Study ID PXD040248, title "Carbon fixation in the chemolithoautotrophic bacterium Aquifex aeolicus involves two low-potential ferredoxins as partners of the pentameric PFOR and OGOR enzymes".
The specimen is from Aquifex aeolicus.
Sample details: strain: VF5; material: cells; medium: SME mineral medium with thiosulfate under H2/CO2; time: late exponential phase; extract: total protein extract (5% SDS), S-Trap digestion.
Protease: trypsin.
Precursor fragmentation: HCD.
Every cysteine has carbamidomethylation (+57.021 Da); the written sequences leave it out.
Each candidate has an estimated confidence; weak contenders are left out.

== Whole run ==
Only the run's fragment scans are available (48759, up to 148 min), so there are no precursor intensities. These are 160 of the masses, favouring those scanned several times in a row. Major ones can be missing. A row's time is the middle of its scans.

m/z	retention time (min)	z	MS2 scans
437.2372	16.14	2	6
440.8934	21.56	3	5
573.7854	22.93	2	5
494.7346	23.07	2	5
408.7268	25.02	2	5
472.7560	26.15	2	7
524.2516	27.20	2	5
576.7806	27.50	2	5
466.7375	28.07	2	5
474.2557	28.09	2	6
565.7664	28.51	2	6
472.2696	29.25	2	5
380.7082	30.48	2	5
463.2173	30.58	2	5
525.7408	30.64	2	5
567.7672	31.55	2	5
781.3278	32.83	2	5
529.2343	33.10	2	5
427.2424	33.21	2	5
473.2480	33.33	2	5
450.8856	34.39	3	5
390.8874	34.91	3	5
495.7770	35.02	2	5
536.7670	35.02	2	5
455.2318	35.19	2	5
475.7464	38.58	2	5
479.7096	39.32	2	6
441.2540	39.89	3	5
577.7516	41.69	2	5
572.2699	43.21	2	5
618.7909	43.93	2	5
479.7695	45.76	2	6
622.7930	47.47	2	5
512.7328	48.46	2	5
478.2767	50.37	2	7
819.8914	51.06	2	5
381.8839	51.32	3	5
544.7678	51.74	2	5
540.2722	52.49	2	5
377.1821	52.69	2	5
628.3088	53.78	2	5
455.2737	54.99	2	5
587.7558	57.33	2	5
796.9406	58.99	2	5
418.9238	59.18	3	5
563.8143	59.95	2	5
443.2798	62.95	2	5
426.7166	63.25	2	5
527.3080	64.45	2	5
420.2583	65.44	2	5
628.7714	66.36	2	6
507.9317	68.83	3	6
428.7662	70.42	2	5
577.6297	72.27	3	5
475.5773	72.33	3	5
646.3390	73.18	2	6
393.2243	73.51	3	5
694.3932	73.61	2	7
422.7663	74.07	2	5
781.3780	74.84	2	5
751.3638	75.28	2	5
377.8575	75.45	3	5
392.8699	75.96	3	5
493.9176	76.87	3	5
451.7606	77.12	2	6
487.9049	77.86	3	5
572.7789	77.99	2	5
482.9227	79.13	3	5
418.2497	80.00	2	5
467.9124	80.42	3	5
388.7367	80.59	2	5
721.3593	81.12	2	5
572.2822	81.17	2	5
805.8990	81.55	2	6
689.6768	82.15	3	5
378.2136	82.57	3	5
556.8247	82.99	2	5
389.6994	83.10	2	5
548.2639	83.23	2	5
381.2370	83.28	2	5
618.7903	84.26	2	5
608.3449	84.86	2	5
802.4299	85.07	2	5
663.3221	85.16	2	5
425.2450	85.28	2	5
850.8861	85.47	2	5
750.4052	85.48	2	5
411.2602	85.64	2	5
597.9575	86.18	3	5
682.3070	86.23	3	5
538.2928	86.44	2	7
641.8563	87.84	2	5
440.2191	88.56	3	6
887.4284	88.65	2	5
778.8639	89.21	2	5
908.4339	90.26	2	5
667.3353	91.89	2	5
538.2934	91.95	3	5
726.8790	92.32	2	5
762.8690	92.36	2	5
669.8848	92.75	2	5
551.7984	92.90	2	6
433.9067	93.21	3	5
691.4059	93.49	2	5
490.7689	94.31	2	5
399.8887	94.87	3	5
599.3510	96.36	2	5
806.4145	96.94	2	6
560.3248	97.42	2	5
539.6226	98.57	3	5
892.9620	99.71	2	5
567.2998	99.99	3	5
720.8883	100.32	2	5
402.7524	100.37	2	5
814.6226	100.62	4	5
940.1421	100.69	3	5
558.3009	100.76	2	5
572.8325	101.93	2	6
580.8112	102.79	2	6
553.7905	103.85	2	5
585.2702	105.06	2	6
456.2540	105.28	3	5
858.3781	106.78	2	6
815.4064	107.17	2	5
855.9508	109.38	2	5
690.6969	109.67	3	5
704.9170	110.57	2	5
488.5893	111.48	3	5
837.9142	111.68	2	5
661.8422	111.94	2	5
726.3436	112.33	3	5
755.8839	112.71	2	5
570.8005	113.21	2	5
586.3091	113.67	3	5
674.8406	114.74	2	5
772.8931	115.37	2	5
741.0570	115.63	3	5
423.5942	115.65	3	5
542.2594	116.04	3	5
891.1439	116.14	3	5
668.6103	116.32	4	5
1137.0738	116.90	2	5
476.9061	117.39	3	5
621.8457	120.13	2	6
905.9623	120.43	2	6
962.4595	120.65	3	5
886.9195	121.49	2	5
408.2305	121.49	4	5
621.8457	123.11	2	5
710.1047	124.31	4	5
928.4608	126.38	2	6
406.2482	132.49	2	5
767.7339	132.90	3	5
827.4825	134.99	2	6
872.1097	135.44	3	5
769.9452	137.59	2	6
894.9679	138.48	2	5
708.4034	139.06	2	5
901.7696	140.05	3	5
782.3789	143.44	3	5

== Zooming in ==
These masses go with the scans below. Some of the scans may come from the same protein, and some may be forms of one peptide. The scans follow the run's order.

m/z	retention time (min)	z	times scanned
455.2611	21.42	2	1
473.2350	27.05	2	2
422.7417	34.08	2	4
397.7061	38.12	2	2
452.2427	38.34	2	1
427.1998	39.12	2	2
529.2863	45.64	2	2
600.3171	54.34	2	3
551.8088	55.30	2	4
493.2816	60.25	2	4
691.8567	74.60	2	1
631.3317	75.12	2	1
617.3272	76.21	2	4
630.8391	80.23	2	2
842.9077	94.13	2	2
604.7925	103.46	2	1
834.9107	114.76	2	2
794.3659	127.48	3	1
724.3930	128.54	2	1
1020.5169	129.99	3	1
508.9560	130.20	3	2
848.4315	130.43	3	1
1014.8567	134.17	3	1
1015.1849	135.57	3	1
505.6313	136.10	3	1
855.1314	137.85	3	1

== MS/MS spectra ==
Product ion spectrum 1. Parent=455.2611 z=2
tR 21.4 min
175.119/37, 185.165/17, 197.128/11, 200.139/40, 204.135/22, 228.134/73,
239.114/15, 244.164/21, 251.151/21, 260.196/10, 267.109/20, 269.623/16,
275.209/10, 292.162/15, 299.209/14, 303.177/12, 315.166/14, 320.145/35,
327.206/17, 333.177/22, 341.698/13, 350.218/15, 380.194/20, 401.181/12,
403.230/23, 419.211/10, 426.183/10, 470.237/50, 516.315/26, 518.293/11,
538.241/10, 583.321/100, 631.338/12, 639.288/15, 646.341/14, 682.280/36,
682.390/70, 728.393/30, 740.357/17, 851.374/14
Identified fragments: 204.135 (y(2) +GK) | 333.177 (y(3) +E) | 470.237 (y(4) +H) | 583.321 (y(5) +L) | 292.162 (y(5)++) | 682.390 (y(6) +V) | 341.698 (y(6)++) | 228.134 (b(3) +GGL) | 327.206 (b(4) +V) | 315.166 (y(3)-H2O) | 200.139 (a(3)) | 299.209 (a(4)) | 239.114 (internal HE-CO) | 251.151 (internal LH) | 267.109 (internal HE) | 350.218 (internal VLH) | 380.194 (internal LHE)
Interpretation: GGLVLHEGK
Conf.: almost certain, 99%

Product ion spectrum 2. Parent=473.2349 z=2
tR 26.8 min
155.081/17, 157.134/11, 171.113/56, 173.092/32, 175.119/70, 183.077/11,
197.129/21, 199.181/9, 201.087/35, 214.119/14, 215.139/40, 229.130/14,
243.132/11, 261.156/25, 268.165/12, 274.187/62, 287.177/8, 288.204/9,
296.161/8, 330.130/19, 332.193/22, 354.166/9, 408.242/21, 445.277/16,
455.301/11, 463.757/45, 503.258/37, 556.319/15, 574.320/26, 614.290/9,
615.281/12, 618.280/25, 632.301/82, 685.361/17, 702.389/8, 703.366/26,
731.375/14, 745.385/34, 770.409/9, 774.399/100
Identified fragments: 175.119 (y(1) +R) | 274.187 (y(2) +V) | 503.258 (y(4) +ND) | 632.301 (y(5) +E) | 745.385 (y(6) +I) | 201.087 (b(2) +EA) | 614.290 (y(5)-H2O) | 183.077 (b(2)-H2O) | 296.161 (b(3)-H2O) | 173.092 (a(2))
Interpretation: EAIENDVR
Conf.: almost certain, 99%
Looks chimeric with: AVAEEIANK, charge 2, m/z 472.76; its peaks: 171.113 (b(2)) | 261.156 (y(2)) | 332.193 (y(3)) | 445.277 (y(4)) | 574.320 (y(5)) | 703.366 (y(6)) | 774.399 (y(7))

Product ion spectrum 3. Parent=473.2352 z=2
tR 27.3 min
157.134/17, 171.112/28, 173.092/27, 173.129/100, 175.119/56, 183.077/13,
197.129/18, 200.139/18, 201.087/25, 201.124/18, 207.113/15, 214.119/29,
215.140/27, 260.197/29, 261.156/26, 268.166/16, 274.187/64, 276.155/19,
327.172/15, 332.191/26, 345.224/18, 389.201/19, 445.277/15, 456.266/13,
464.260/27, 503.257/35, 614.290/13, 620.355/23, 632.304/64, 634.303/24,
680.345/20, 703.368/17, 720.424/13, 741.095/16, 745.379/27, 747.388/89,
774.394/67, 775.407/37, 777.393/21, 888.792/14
The same precursor as scan 2 and at about the same time. Shared peaks include that scan's b(2), y(1), y(2), y(4), y(5) and y(6).
Identified fragments: 175.119 (y(1) +R) | 274.187 (y(2) +V) | 503.257 (y(4) +ND) | 632.304 (y(5) +E) | 745.379 (y(6) +I) | 201.087 (b(2) +EA) | 614.290 (y(5)-H2O) | 183.077 (b(2)-H2O) | 173.092 (a(2))
Interpretation: EAIENDVR
Conf.: almost certain, 99%

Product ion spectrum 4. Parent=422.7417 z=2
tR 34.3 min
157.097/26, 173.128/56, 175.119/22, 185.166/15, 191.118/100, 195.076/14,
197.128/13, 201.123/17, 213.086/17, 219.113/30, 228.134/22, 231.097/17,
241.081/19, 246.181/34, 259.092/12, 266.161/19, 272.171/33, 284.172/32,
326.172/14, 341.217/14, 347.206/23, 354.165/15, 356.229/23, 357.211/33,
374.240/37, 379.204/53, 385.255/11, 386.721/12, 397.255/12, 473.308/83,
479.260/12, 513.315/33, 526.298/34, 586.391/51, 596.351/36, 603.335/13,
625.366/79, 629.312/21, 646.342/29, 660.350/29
Identified fragments: 246.181 (y(2) +VK) | 374.240 (y(3) +Q) | 473.308 (y(4) +V) | 586.391 (y(5) +I) | 259.092 (b(2) +EE) | 356.229 (y(3)-H2O) | 357.211 (y(3)-NH3) | 241.081 (b(2)-H2O) | 354.165 (b(3)-H2O) | 231.097 (a(2)) | 341.217 (internal IVQ)
Interpretation: EEIVQVK
Conf.: almost certain, 99%

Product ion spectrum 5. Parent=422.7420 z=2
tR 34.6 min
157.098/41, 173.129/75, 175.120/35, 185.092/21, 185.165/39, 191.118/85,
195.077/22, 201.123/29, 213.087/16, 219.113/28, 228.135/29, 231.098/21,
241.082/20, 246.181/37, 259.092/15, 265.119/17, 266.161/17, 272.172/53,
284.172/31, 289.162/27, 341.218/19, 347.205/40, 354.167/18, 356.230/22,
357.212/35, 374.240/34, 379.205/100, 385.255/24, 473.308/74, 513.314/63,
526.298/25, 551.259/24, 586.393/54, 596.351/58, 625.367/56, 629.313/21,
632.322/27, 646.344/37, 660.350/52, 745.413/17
Same precursor as scan 4 and at about the same time. Shared peaks include that scan's b(2), y(2), y(3), y(4) and y(5).
Identified fragments: 246.181 (y(2) +VK) | 374.240 (y(3) +Q) | 473.308 (y(4) +V) | 586.393 (y(5) +I) | 259.092 (b(2) +EE) | 356.230 (y(3)-H2O) | 357.212 (y(3)-NH3) | 241.082 (b(2)-H2O) | 354.167 (b(3)-H2O) | 231.098 (a(2)) | 341.218 (internal IVQ)
Interpretation: EEIVQVK
Conf.: highly likely, 95%

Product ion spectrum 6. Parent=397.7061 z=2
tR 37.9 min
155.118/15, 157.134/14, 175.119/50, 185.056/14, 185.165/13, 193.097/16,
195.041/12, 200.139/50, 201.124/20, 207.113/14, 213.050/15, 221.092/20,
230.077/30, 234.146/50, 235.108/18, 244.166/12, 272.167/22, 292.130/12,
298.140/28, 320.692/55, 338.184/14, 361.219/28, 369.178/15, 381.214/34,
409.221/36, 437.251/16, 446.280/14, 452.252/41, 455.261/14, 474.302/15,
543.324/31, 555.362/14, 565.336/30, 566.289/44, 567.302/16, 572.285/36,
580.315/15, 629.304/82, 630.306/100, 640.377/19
Identified fragments: 234.146 (y(2) +SK) | 381.214 (y(3) +F) | 452.252 (y(4) +A) | 565.336 (y(5) +L) | 230.077 (b(2) +DN) | 213.050 (b(2)-NH3)
Interpretation: DNLAFSK
Conf.: almost certain, 99%

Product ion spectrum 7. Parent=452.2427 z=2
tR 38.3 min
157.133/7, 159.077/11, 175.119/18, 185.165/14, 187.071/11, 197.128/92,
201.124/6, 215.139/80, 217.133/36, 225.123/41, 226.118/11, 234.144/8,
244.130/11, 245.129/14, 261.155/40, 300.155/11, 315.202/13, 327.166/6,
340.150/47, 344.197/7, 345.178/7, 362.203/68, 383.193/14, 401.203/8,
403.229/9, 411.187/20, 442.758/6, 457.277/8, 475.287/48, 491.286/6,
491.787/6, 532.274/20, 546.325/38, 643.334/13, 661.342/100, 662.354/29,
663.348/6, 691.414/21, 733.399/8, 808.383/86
Identified fragments: 261.155 (y(2) +NK) | 362.203 (y(3) +T) | 475.287 (y(4) +L) | 546.325 (y(5) +A) | 643.334 (b(6)) | 244.130 (y(2)-NH3) | 344.197 (y(3)-H2O) | 345.178 (y(3)-NH3) | 457.277 (y(4)-H2O) | 225.123 (b(2)-H2O) | 340.150 (b(3)-H2O) | 411.187 (b(4)-H2O) | 215.139 (a(2)) | 159.077 (internal DA-CO) | 187.071 (internal DA) | 300.155 (internal LDA) | 401.203 (internal DALT)
Interpretation: ELDALTNK
Conf.: almost certain, 99%

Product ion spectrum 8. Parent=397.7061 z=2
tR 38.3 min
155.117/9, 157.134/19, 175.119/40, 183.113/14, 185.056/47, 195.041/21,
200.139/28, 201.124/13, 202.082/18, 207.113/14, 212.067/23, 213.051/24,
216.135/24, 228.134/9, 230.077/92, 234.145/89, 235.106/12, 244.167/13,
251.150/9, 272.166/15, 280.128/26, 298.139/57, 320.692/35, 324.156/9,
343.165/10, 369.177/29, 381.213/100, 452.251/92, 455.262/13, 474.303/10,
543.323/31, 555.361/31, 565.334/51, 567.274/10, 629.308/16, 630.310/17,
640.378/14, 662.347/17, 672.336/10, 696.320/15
Same precursor as scan 6 and at about the same time. Shared peaks include that scan's b(2), y(2), y(3), y(4) and y(5).
Identified fragments: 234.145 (y(2) +SK) | 381.213 (y(3) +F) | 452.251 (y(4) +A) | 565.334 (y(5) +L) | 230.077 (b(2) +DN) | 343.165 (b(3) +L) | 216.135 (y(2)-H2O) | 662.347 (y(6)-NH3) | 212.067 (b(2)-H2O) | 213.051 (b(2)-NH3) | 202.082 (a(2)) | 200.139 (internal NL-CO) | 207.113 (internal FS-CO) | 228.134 (internal NL) | 235.106 (internal FS)
Interpretation: DNLAFSK
Conf.: almost certain, 99%

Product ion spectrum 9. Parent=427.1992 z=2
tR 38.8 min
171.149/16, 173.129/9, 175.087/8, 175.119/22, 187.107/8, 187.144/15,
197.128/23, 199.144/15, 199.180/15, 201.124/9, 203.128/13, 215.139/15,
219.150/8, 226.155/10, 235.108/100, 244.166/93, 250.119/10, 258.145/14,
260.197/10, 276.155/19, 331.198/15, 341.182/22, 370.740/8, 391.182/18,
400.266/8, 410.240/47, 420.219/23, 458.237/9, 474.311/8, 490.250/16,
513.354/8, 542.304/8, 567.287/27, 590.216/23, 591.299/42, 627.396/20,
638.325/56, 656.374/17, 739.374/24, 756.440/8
Identified fragments: 276.155 (y(2) +EK) | 391.182 (y(3) +D) | 490.250 (y(4) +V) | 591.299 (y(5) +T) | 258.145 (y(2)-H2O) | 235.108 (a(2))
Interpretation: DFTVDEK
Conf.: almost certain, 98%
Looks chimeric with: LTAFGSTR, charge 2, m/z 426.73; its peaks: 175.119 (y(1)) | 215.139 (b(2)) | 420.219 (y(4)) | 567.287 (y(5)) | 638.325 (y(6)) | 739.374 (y(7))

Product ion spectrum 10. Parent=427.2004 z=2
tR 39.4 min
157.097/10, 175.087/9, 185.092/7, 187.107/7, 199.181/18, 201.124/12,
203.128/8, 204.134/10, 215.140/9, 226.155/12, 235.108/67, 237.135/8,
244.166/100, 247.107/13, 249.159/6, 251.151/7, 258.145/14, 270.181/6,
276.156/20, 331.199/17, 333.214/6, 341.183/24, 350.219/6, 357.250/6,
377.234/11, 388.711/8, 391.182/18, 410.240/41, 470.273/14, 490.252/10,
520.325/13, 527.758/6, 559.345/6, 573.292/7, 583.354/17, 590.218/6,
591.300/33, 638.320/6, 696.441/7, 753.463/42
The same precursor as scan 9. Recurring here: that scan's y(2), y(3), y(4) and y(5).
Identified fragments: 276.156 (y(2) +EK) | 391.182 (y(3) +D) | 490.252 (y(4) +V) | 591.300 (y(5) +T) | 258.145 (y(2)-H2O) | 573.292 (y(5)-H2O) | 235.108 (a(2))
Interpretation: DFTVDEK
Conf.: almost certain, 98%
Looks chimeric with: VGLLHVSK, charge 2, m/z 426.77; its peaks: 157.097 (b(2)) | 270.181 (b(3)) | 333.214 (y(3)) | 470.273 (y(4)) | 520.325 (b(5)) | 583.354 (y(5)) | 696.441 (y(6)) | 753.463 (y(7))

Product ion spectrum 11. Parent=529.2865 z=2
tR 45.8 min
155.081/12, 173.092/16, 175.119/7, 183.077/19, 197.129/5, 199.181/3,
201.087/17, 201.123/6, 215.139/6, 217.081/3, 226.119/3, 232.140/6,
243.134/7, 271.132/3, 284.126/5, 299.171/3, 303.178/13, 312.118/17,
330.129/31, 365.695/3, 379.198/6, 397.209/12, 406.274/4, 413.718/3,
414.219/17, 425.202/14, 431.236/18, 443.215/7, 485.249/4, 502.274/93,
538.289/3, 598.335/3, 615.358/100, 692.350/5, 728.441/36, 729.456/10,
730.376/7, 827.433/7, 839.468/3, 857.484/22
Identified fragments: 175.119 (y(1) +R) | 232.140 (y(2) +G) | 303.178 (y(3) +A) | 431.236 (y(4) +Q) | 502.274 (y(5) +A) | 615.358 (y(6) +I) | 728.441 (y(7) +I) | 857.484 (y(8) +E) | 201.087 (b(2) +EA) | 330.129 (b(3) +E) | 443.215 (b(4) +I) | 485.249 (y(5)-NH3) | 598.335 (y(6)-NH3) | 839.468 (y(8)-H2O) | 183.077 (b(2)-H2O) | 312.118 (b(3)-H2O) | 425.202 (b(4)-H2O) | 538.289 (b(5)-H2O) | 173.092 (a(2)) | 215.139 (internal EI-CO) | 243.134 (internal EI)
Interpretation: EAEIIAQAGR
Conf.: almost certain, 99%

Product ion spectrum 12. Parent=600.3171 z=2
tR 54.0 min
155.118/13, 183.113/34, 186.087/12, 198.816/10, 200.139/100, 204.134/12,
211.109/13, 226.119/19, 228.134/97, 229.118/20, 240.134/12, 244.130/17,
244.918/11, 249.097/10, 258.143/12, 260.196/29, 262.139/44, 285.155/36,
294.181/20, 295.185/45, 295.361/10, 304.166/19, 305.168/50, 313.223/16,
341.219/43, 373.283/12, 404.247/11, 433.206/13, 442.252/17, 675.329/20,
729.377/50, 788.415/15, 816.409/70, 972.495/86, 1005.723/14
Identified fragments: 729.377 (y(6)) | 816.409 (y(7) +S) | 972.495 (y(9) +GV) | 228.134 (b(2) +NL) | 285.155 (b(3) +G) | 258.143 (y(2)-NH3) | 211.109 (b(2)-NH3) | 200.139 (a(2)) | 226.119 (internal GVS-H2O) | 229.118 (internal EV) | 244.130 (internal GVS)
Interpretation: NLGVSPEEVQK
Conf.: highly likely, 90%

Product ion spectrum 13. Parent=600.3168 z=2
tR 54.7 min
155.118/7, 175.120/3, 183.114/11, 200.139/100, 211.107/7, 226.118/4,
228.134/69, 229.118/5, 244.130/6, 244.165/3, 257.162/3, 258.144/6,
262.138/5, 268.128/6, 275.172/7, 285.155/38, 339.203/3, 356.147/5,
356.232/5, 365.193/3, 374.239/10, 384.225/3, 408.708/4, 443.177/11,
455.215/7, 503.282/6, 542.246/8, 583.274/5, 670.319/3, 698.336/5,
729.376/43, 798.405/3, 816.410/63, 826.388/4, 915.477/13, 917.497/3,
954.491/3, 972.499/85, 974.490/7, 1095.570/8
The same precursor as scan 12. Recurring here: that scan's b(2), b(3), y(6), y(7) and y(9).
Identified fragments: 275.172 (y(2) +QK) | 374.239 (y(3) +V) | 503.282 (y(4) +E) | 729.376 (y(6) +PE) | 365.193 (y(6)++) | 816.410 (y(7) +S) | 408.708 (y(7)++) | 915.477 (y(8) +V) | 972.499 (y(9) +G) | 228.134 (b(2) +NL) | 285.155 (b(3) +G) | 384.225 (b(4) +V) | 826.388 (b(8)) | 258.144 (y(2)-NH3) | 356.232 (y(3)-H2O) | 798.405 (y(7)-H2O) | 954.491 (y(9)-H2O) | 211.107 (b(2)-NH3) | 268.128 (b(3)-NH3) | 200.139 (a(2)) | 257.162 (a(3)) | 226.118 (internal GVS-H2O) | 229.118 (internal EV) | 244.130 (internal GVS) | 356.147 (internal PEE) | 443.177 (internal SPEE) | 455.215 (internal PEEV) | 583.274 (internal PEEVQ)
Interpretation: NLGVSPEEVQK
Conf.: almost certain, 99%

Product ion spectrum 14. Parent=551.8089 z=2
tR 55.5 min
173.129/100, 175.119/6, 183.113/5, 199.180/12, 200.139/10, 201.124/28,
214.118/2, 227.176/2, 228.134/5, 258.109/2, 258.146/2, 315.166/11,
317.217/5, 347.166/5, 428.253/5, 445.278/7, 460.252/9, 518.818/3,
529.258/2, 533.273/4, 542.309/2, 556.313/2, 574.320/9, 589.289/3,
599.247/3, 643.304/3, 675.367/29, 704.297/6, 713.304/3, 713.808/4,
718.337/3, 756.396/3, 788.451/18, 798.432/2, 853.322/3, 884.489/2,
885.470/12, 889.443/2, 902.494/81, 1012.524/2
Identified fragments: 317.217 (y(3) +GIK) | 445.278 (y(4) +Q) | 574.320 (y(5) +E) | 675.367 (y(6) +T) | 788.451 (y(7) +L) | 902.494 (y(8) +N) | 201.124 (b(2) +TV) | 315.166 (b(3) +N) | 428.253 (b(4) +L) | 556.313 (y(5)-H2O) | 884.489 (y(8)-H2O) | 885.470 (y(8)-NH3) | 183.113 (b(2)-H2O) | 173.129 (a(2)) | 200.139 (internal NL-CO) | 214.118 (internal VN) | 228.134 (internal NL) | 258.109 (internal EQ)
Interpretation: TVNLTEQGIK
Conf.: almost certain, 99%

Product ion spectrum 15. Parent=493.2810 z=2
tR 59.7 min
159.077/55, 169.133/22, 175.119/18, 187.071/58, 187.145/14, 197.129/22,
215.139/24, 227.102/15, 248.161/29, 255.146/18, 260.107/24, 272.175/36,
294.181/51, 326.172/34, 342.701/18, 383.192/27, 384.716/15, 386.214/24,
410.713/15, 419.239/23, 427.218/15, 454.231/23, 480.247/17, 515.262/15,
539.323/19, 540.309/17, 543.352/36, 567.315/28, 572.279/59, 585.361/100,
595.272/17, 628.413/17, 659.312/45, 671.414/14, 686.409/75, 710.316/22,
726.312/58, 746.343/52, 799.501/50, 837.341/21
Identified fragments: 585.361 (y(5)) | 686.409 (y(6) +T) | 799.501 (y(7) +I) | 187.071 (b(2) +GE) | 383.192 (b(4)-H2O) | 480.247 (b(5)-H2O) | 159.077 (a(2)) | 326.172 (internal PEV) | 427.218 (internal TPEV)
Interpretation: GEITPEVIK
Conf.: highly likely, 90%

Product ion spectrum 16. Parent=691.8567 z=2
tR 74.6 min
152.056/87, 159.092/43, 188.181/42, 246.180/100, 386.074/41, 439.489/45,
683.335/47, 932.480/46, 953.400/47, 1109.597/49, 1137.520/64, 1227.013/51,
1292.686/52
Identified fragments: 246.180 (y(2) +VK) | 1109.597 (y(10)) | 1137.520 (b(10)) | 683.335 (precursor-NH3++) | 159.092 (immonium W)
Interpretation: WSDGLHQAIEVK
Conf.: about even, 60%

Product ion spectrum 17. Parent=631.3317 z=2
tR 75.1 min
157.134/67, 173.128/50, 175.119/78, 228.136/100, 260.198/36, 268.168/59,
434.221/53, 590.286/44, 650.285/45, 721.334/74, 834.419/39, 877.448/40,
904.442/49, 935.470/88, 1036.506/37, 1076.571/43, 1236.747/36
Identified fragments: 175.119 (y(1) +R) | 434.221 (y(4) +MAG) | 650.285 (y(6) +TN[Deamidated]) | 721.334 (y(7) +A) | 834.419 (y(8) +I) | 935.470 (y(9) +T) | 228.136 (b(3) +VGA)
Interpretation: VGAVTIATN[Deamidated]MAGR
Conf.: almost certain, 98%

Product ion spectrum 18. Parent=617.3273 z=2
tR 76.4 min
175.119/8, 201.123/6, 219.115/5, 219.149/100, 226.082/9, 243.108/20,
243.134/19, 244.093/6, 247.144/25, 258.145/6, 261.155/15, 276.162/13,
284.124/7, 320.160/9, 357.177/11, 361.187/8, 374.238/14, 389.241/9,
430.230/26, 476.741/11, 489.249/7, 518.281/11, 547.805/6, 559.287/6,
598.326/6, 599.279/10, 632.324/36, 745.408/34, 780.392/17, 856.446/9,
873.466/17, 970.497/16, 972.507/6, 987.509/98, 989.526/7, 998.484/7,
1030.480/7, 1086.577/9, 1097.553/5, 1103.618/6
Identified fragments: 389.241 (y(3) +LEK) | 518.281 (y(4) +E) | 632.324 (y(5) +N) | 745.408 (y(6) +I) | 873.466 (y(7) +Q) | 987.509 (y(8) +N) | 1086.577 (y(9) +V) | 247.144 (b(2) +FV) | 361.187 (b(3) +N) | 489.249 (b(4) +Q) | 258.145 (y(2)-H2O) | 856.446 (y(7)-NH3) | 219.149 (a(2)) | 226.082 (internal NE-H2O) | 243.108 (internal NQ) | 243.134 (internal EL) | 244.093 (internal NE) | 357.177 (internal INE)
Interpretation: FVNQINELEK
Conf.: almost certain, 99%

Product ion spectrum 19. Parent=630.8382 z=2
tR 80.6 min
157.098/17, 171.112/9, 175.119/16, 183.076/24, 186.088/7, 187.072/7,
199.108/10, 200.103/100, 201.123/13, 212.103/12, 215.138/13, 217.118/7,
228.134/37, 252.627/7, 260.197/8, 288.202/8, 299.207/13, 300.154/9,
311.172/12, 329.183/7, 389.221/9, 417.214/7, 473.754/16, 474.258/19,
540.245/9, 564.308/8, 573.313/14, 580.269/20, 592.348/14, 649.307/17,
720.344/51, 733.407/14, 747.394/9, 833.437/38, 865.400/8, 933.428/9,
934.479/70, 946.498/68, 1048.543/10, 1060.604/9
Against scan 17, this peptide measures about 0.99 Da lighter. Shared peaks include that scan's b(3) and y(1). Moved by the same mass: that scan's y(6) to 649.307, y(7) to 720.344, y(8) to 833.437, y(9) to 934.479.
Identified fragments: 175.119 (y(1) +R) | 649.307 (y(6)) | 720.344 (y(7) +A) | 833.437 (y(8) +I) | 417.214 (y(8)++) | 934.479 (y(9) +T) | 157.098 (b(2) +VG) | 228.134 (b(3) +A) | 329.183 (internal GAVT)
Interpretation: VGAVTIATNMAGR
Conf.: almost certain, 99%

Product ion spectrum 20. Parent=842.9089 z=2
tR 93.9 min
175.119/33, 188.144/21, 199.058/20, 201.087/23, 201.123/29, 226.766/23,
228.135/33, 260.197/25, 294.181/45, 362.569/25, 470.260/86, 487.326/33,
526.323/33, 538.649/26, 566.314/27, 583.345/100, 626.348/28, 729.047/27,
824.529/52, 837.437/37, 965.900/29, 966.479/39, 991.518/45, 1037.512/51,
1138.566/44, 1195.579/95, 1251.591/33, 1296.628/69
Identified fragments: 294.181 (y(2) +FK) | 837.437 (y(7)) | 966.479 (y(8) +E) | 1037.512 (y(9) +A) | 1138.566 (y(10) +T) | 1195.579 (y(11) +G) | 1296.628 (y(12) +T)
Interpretation: LAGM[Oxidation]TGTAETEALEFK
Conf.: highly likely, 90%

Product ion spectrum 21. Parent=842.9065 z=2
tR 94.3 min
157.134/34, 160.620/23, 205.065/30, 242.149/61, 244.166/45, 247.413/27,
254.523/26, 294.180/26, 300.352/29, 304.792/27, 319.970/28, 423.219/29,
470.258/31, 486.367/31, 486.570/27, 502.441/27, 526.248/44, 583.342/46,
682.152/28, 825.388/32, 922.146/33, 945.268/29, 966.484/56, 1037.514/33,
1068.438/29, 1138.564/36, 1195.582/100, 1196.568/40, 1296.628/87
Same precursor as scan 20 and at about the same time. Recurring here: scan 20's y(2), y(8), y(9), y(10), y(11) and y(12).
Identified fragments: 294.180 (y(2) +FK) | 423.219 (y(3) +E) | 966.484 (y(8)) | 1037.514 (y(9) +A) | 1138.564 (y(10) +T) | 1195.582 (y(11) +G) | 1296.628 (y(12) +T) | 242.149 (b(3) +LAG) | 157.134 (a(2)) | 205.065 (internal GM[Oxidation])
Interpretation: LAGM[Oxidation]TGTAETEALEFK
Conf.: almost certain, 99%

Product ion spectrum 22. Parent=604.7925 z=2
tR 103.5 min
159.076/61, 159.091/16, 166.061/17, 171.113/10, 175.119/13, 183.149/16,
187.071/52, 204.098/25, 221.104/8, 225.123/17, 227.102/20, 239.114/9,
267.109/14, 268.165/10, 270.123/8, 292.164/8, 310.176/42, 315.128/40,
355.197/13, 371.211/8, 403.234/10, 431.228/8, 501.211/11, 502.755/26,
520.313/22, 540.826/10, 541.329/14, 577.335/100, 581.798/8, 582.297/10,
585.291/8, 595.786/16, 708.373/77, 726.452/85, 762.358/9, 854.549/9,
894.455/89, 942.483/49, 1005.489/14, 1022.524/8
Identified fragments: 310.176 (y(2) +YK) | 520.313 (y(4) +PI) | 577.335 (y(5) +G) | 708.373 (y(6) +M) | 894.455 (y(7) +W) | 187.071 (b(2) +DA) | 315.128 (b(3) +Q) | 501.211 (b(4) +W) | 292.164 (y(2)-H2O) | 1005.489 (y(8)-NH3) | 159.076 (a(2)) | 595.786 (precursor-H2O++) | 268.165 (internal GPI) | 431.228 (internal GPIY) | 159.091 (immonium W)
Interpretation: DAQWMGPIYK
Conf.: almost certain, 99%

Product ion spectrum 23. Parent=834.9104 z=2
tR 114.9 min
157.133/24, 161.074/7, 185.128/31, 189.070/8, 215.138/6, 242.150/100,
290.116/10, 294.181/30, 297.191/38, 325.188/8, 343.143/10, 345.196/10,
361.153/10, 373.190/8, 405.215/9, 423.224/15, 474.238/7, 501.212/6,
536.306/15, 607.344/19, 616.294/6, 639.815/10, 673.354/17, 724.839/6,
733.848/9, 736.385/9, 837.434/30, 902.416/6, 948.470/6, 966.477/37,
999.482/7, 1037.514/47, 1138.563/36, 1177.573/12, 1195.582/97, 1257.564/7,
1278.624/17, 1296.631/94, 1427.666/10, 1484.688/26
Against scan 21, the neutral mass is about 15.99 Da lighter. Recurring here: that scan's b(3), y(2), y(3), y(8), y(9), y(10), y(11) and y(12).
Identified fragments: 294.181 (y(2) +FK) | 423.224 (y(3) +E) | 536.306 (y(4) +L) | 607.344 (y(5) +A) | 736.385 (y(6) +E) | 837.434 (y(7) +T) | 966.477 (y(8) +E) | 1037.514 (y(9) +A) | 1138.563 (y(10) +T) | 1195.582 (y(11) +G) | 1296.631 (y(12) +T) | 1427.666 (y(13) +M) | 1484.688 (y(14) +G) | 185.128 (b(2) +LA) | 242.150 (b(3) +G) | 373.190 (b(4) +M) | 474.238 (b(5) +T) | 405.215 (y(3)-H2O) | 948.470 (y(8)-H2O) | 1177.573 (y(11)-H2O) | 1278.624 (y(12)-H2O) | 639.815 (y(12)-H2O++) | 733.848 (y(14)-H2O++) | 157.133 (a(2)) | 345.196 (a(4)) | 161.074 (internal GM-CO) | 189.070 (internal GM) | 290.116 (internal GMT) | 361.153 (internal AGMT)
Interpretation: LAGMTGTAETEALEFK
Conf.: almost certain, 99%

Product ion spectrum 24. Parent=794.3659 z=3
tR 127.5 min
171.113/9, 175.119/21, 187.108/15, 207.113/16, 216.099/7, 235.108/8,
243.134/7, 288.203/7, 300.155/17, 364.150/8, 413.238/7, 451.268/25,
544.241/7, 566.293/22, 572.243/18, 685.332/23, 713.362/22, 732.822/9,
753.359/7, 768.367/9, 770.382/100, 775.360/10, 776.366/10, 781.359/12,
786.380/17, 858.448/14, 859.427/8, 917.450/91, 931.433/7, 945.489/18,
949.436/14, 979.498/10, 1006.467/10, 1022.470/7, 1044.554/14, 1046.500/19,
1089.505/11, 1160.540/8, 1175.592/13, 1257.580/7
Identified fragments: 175.119 (y(1) +R) | 288.203 (y(2) +L) | 451.268 (y(3) +Y) | 566.293 (y(4) +D) | 713.362 (y(5) +F) | 770.382 (y(6) +G) | 917.450 (y(7) +F) | 1046.500 (y(8) +E) | 1160.540 (y(9) +N) | 235.108 (b(2) +AY) | 364.150 (b(3) +E) | 572.243 (b(5) +AH) | 685.332 (b(6) +I) | 786.380 (b(7) +T) | 949.436 (b(8) +Y) | 1006.467 (b(9) +G) | 732.822 (b(13)++) | 753.359 (y(6)-NH3) | 768.367 (b(7)-H2O) | 931.433 (b(8)-H2O) | 1089.505 (b(10)-H2O) | 207.113 (a(2)) | 216.099 (internal TN)
Interpretation: AYEAHITYGTNNEFGFDYLR
Conf.: almost certain, 99%

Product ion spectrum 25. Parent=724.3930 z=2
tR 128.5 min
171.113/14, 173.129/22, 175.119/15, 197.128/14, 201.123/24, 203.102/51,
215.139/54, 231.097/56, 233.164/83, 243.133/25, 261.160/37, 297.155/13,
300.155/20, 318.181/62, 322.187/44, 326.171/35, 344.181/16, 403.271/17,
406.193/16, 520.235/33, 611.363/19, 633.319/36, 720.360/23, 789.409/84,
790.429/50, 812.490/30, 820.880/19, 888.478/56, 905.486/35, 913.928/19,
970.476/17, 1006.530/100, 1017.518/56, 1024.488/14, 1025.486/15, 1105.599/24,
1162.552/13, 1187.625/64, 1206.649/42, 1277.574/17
Identified fragments: 406.193 (y(4)) | 520.235 (y(5) +N) | 633.319 (y(6) +I) | 789.409 (y(8) +GV) | 888.478 (y(9) +V) | 1017.518 (y(10) +E) | 1187.625 (y(12) +GL) | 261.160 (b(2) +FL) | 318.181 (b(3) +G) | 233.164 (a(2)) | 300.155 (internal GLE)
Interpretation: FLGLEVGVINSDGK
Conf.: almost certain, 99%

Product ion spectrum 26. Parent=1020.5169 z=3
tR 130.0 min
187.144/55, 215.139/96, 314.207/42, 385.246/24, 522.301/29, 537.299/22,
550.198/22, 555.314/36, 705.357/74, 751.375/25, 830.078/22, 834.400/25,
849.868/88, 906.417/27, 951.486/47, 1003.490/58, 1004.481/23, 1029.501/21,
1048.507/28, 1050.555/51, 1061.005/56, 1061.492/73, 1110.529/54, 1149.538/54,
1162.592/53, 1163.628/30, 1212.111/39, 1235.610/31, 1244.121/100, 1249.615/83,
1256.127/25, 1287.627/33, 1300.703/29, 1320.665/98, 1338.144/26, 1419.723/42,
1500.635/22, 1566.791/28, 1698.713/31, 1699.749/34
Identified fragments: 522.301 (y(4)) | 751.375 (y(6) +ND) | 951.486 (y(8) +TV) | 1050.555 (y(9) +V) | 1163.628 (y(10) +I) | 1300.703 (y(11) +H) | 1003.490 (y(18)++) | 1061.005 (y(19)++ +N[Deamidated]) | 1110.529 (y(20)++ +V) | 1244.121 (y(23)++ +PAV) | 1287.627 (y(24)++ +S) | 1338.144 (y(25)++ +T) | 215.139 (b(2) +TL) | 314.207 (b(3) +V) | 385.246 (b(4) +A) | 1212.111 (b(24)++) | 1235.610 (y(23)-NH3++) | 555.314 (b(6)-H2O) | 187.144 (a(2))
Interpretation: TLVATSPAVVN[Deamidated]GM[Oxidation]TDEGVHIVTVNDYLAR
Conf.: almost certain, 98%

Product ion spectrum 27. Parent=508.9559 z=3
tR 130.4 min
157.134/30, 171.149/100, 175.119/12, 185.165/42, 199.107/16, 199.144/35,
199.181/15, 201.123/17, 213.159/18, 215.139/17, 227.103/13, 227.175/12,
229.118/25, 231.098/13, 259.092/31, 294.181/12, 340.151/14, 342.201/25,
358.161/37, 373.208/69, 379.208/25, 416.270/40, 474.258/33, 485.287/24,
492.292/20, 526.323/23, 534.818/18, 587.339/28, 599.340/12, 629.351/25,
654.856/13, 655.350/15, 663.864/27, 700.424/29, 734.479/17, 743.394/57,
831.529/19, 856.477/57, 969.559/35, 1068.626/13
Identified fragments: 175.119 (y(1) +R) | 379.208 (y(3) +FG) | 492.292 (y(4) +I) | 629.351 (y(5) +H) | 743.394 (y(6) +N) | 856.477 (y(7) +L) | 969.559 (y(8) +L) | 485.287 (y(8)++) | 1068.626 (y(9) +V) | 534.818 (y(9)++) | 599.340 (y(10)++ +E) | 663.864 (y(11)++ +E) | 199.144 (b(2) +VV) | 654.856 (y(11)-H2O++) | 655.350 (y(11)-NH3++) | 171.149 (a(2)) | 185.165 (internal VL-CO) | 199.181 (internal LL-CO) | 201.123 (internal VE-CO) | 213.159 (internal VL) | 227.175 (internal LL) | 229.118 (internal VE) | 231.098 (internal EE-CO) | 259.092 (internal EE) | 340.151 (internal VEE-H2O) | 342.201 (internal EVL) | 358.161 (internal VEE)
Interpretation: VVEEVLLNHIFGR
Conf.: almost certain, 99%

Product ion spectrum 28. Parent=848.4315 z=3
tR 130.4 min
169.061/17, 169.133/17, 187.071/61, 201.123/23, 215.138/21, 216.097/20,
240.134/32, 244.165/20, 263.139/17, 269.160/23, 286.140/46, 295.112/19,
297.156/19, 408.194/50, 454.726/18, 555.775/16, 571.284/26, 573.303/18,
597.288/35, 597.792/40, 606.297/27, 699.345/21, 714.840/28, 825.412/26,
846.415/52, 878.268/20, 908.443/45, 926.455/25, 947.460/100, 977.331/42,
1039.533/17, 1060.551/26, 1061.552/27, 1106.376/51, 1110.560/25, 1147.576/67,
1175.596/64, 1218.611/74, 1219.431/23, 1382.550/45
Identified fragments: 571.284 (y(4)) | 699.345 (y(5) +Q) | 846.415 (y(6) +F) | 947.460 (y(7) +T) | 1060.551 (y(8) +I) | 1147.576 (y(9) +S) | 1218.611 (y(10) +A) | 187.071 (b(2) +EG) | 286.140 (b(3) +V) | 555.775 (b(10)++) | 606.297 (b(11)++ +T) | 169.061 (b(2)-H2O) | 597.288 (b(11)-H2O++) | 201.123 (internal SI) | 215.138 (internal TL) | 597.792 (b(11)-H2O++ isotope) | 1061.552 (y(8) isotope)
Interpretation: EGVPVKEENQTLASITFQNYFK at M+1
Conf.: almost certain, 99%

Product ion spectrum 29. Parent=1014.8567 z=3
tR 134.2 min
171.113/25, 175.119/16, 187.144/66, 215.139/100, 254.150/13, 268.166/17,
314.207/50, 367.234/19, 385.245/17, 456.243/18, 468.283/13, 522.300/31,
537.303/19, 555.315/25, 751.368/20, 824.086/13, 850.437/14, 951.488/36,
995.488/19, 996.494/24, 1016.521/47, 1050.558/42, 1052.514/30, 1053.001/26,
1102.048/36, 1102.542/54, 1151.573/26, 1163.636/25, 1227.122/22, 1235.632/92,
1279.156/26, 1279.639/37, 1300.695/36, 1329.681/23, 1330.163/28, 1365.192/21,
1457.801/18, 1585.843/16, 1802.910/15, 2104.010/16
Compared with scan 26, this peptide measures about 16.98 Da lighter. The peaks in common include that scan's b(3), b(4), y(4), y(6), y(8), y(9), y(10) and y(11). Shifted by that mass, divided by the ion's charge: scan 26's y(19)++ to 1052.514, y(20)++ to 1102.048, y(23)++ to 1235.632, y(24)++ to 1279.156, y(25)++ to 1329.681.
Identified fragments: 175.119 (y(1) +R) | 522.300 (y(4) +YLA) | 751.368 (y(6) +ND) | 850.437 (y(7) +V) | 951.488 (y(8) +T) | 1050.558 (y(9) +V) | 1163.636 (y(10) +I) | 1300.695 (y(11) +H) | 1585.843 (y(14) +EGV) | 995.488 (y(18)++) | 2104.010 (y(19) +N) | 1052.514 (y(19)++) | 1102.048 (y(20)++ +V) | 1151.573 (y(21)++ +V) | 1235.632 (y(23)++ +PA) | 1279.156 (y(24)++ +S) | 1329.681 (y(25)++ +T) | 1365.192 (y(26)++ +A) | 215.139 (b(2) +TL) | 314.207 (b(3) +V) | 385.245 (b(4) +A) | 1227.122 (y(23)-NH3++) | 367.234 (b(4)-H2O) | 468.283 (b(5)-H2O) | 555.315 (b(6)-H2O) | 187.144 (a(2)) | 171.113 (internal VA) | 268.166 (internal PAV) | 1102.542 (y(20)++ isotope)
Interpretation: TLVATSPAVVNGMTDEGVHIVTVNDYLAR
Conf.: almost certain, 99%

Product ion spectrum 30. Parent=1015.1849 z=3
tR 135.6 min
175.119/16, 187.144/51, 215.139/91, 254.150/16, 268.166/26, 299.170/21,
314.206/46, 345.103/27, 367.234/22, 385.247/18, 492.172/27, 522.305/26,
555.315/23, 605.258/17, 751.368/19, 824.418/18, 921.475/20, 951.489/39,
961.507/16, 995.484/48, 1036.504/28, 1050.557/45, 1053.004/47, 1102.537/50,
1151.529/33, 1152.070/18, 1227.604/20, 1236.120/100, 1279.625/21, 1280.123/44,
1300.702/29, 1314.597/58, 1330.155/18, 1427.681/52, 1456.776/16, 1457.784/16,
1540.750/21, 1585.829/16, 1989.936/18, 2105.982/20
Against scan 29, this peptide measures about 0.98 Da heavier. Recurring here: scan 29's y(1), y(4), y(6), y(8), y(9), y(11), y(14) and y(18)++. Moved by the same mass, divided by the ion's charge: scan 29's y(19)++ to 1053.004, y(20)++ to 1102.537, y(21)++ to 1152.070, y(23)++ to 1236.120, y(24)++ to 1279.625.
Identified fragments: 175.119 (y(1) +R) | 522.305 (y(4) +YLA) | 751.368 (y(6) +ND) | 951.489 (y(8) +TV) | 1050.557 (y(9) +V) | 1300.702 (y(11) +HI) | 1456.776 (y(13) +GV) | 1585.829 (y(14) +E) | 995.484 (y(18)++) | 1053.004 (y(19)++ +N[Deamidated]) | 1102.537 (y(20)++ +V) | 1152.070 (y(21)++ +V) | 1236.120 (y(23)++ +PA) | 1279.625 (y(24)++ +S) | 1330.155 (y(25)++ +T) | 215.139 (b(2) +TL) | 314.206 (b(3) +V) | 385.247 (b(4) +A) | 1227.604 (y(23)-NH3++) | 367.234 (b(4)-H2O) | 555.315 (b(6)-H2O) | 187.144 (a(2)) | 268.166 (internal PAV) | 1280.123 (y(24)++ isotope) | 1457.784 (y(13) isotope)
Interpretation: TLVATSPAVVN[Deamidated]GMTDEGVHIVTVNDYLAR
Conf.: almost certain, 98%

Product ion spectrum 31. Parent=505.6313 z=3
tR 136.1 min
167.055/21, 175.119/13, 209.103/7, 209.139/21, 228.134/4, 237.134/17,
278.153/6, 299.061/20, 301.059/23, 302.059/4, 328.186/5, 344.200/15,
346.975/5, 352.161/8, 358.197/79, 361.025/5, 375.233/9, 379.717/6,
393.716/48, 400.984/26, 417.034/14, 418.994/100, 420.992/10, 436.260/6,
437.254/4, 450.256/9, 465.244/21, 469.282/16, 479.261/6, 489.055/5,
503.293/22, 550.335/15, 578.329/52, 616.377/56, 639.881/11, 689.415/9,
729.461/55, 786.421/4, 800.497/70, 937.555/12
Identified fragments: 175.119 (y(1) +R) | 375.233 (y(3) +SI) | 503.293 (y(4) +Q) | 616.377 (y(5) +L) | 729.461 (y(6) +I) | 800.497 (y(7) +A) | 937.555 (y(8) +H) | 469.282 (y(8)++) | 639.881 (y(11)++ +DLL) | 689.415 (y(12)++ +V) | 237.134 (b(2) +HV) | 352.161 (b(3) +D) | 465.244 (b(4) +L) | 578.329 (b(5) +L) | 358.197 (b(6)++ +H) | 786.421 (b(7) +A) | 393.716 (b(7)++) | 450.256 (b(8)++ +I) | 209.139 (a(2)) | 437.254 (a(4)) | 550.335 (a(5)) | 209.103 (internal HA) | 328.186 (internal VDL) | 479.261 (internal DLLH)
Interpretation: HVDLLHAILQSIR
Conf.: almost certain, 99%

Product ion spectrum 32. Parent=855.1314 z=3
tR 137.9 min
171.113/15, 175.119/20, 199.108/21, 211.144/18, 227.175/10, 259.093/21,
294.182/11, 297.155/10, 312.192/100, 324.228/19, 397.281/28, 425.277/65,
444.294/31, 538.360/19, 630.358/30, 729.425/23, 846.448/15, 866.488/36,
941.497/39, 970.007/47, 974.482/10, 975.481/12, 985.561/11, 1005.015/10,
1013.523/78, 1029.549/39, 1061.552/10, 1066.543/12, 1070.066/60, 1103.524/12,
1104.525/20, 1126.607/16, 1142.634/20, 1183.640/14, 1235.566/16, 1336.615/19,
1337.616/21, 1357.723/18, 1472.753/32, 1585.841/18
Identified fragments: 175.119 (y(1) +R) | 444.294 (y(4) +AVV) | 630.358 (y(6) +AD) | 729.425 (y(7) +V) | 866.488 (y(8) +H) | 1029.549 (y(9) +Y) | 1142.634 (y(10) +I) | 1357.723 (y(12) +SQ) | 1472.753 (y(13) +D) | 1585.841 (y(14) +I) | 941.497 (y(17)++ +PAQ) | 970.007 (y(18)++ +G) | 1013.523 (y(19)++ +S) | 1070.066 (y(20)++ +I) | 1126.607 (y(21)++ +I) | 199.108 (b(2) +TP) | 312.192 (b(3) +L) | 425.277 (b(4) +I) | 538.360 (b(5) +I) | 1005.015 (y(19)-NH3++) | 1061.552 (y(20)-NH3++) | 294.182 (b(3)-H2O) | 171.113 (a(2)) | 397.281 (a(4)) | 211.144 (internal PL) | 227.175 (internal LI) | 297.155 (internal PAQ) | 324.228 (internal PLI)
Interpretation: TPLIISGPAQIDSQIYHVADAVVR
Conf.: almost certain, 99%

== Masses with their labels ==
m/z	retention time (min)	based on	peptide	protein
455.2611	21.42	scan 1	GGLVLHEGK	secA
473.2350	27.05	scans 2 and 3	EAIENDVR	secA
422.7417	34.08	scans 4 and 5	EEIVQVK	secA
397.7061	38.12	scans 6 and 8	DNLAFSK	secA
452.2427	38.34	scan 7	ELDALTNK	secA
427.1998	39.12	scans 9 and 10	DFTVDEK	secA
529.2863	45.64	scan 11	EAEIIAQAGR	secA
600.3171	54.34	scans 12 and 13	NLGVSPEEVQK	secA
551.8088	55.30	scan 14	TVNLTEQGIK	secA
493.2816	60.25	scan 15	GEITPEVIK	secA
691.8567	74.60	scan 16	WSDGLHQAIEVK (uncertain)	secA, if the peptide is right
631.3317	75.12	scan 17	VGAVTIATN[Deamidated]MAGR	secA
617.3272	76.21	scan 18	FVNQINELEK	secA
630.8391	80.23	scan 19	VGAVTIATNMAGR	secA
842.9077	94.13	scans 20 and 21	LAGM[Oxidation]TGTAETEALEFK	secA
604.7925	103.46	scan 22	DAQWMGPIYK	secA
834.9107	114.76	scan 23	LAGMTGTAETEALEFK	secA
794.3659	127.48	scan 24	AYEAHITYGTNNEFGFDYLR	secA
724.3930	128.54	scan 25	FLGLEVGVINSDGK	secA
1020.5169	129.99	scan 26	TLVATSPAVVN[Deamidated]GM[Oxidation]TDEGVHIVTVNDYLAR	secA
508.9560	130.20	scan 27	VVEEVLLNHIFGR	secA
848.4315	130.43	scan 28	EGVPVKEENQTLASITFQNYFK at M+1	secA
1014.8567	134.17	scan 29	TLVATSPAVVNGMTDEGVHIVTVNDYLAR	secA
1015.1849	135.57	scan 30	TLVATSPAVVN[Deamidated]GMTDEGVHIVTVNDYLAR	secA
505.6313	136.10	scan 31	HVDLLHAILQSIR	secA
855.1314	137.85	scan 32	TPLIISGPAQIDSQIYHVADAVVR	secA

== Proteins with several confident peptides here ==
- Scans 1, 2, 3, 4, 5, 6, 7, 8, 9, 10, 11, 12, 13, 14, 15, 17, 18, 19, 20, 21, 22, 23, 24, 25, 26, 27, 28, 29, 30, 31 and 32: 21 peptides of Protein translocase subunit SecA (secA, O67718). These scans cover residues 24-41, 67-75, 99-107, 118-146, 148-171, 185-192, 229-262, 282-305, 312-318, 321-330, 346-358, 404-425, 430-445, 481-493, 537-547 and 570-592 of its 984 residues. Scan 16 may belong here too.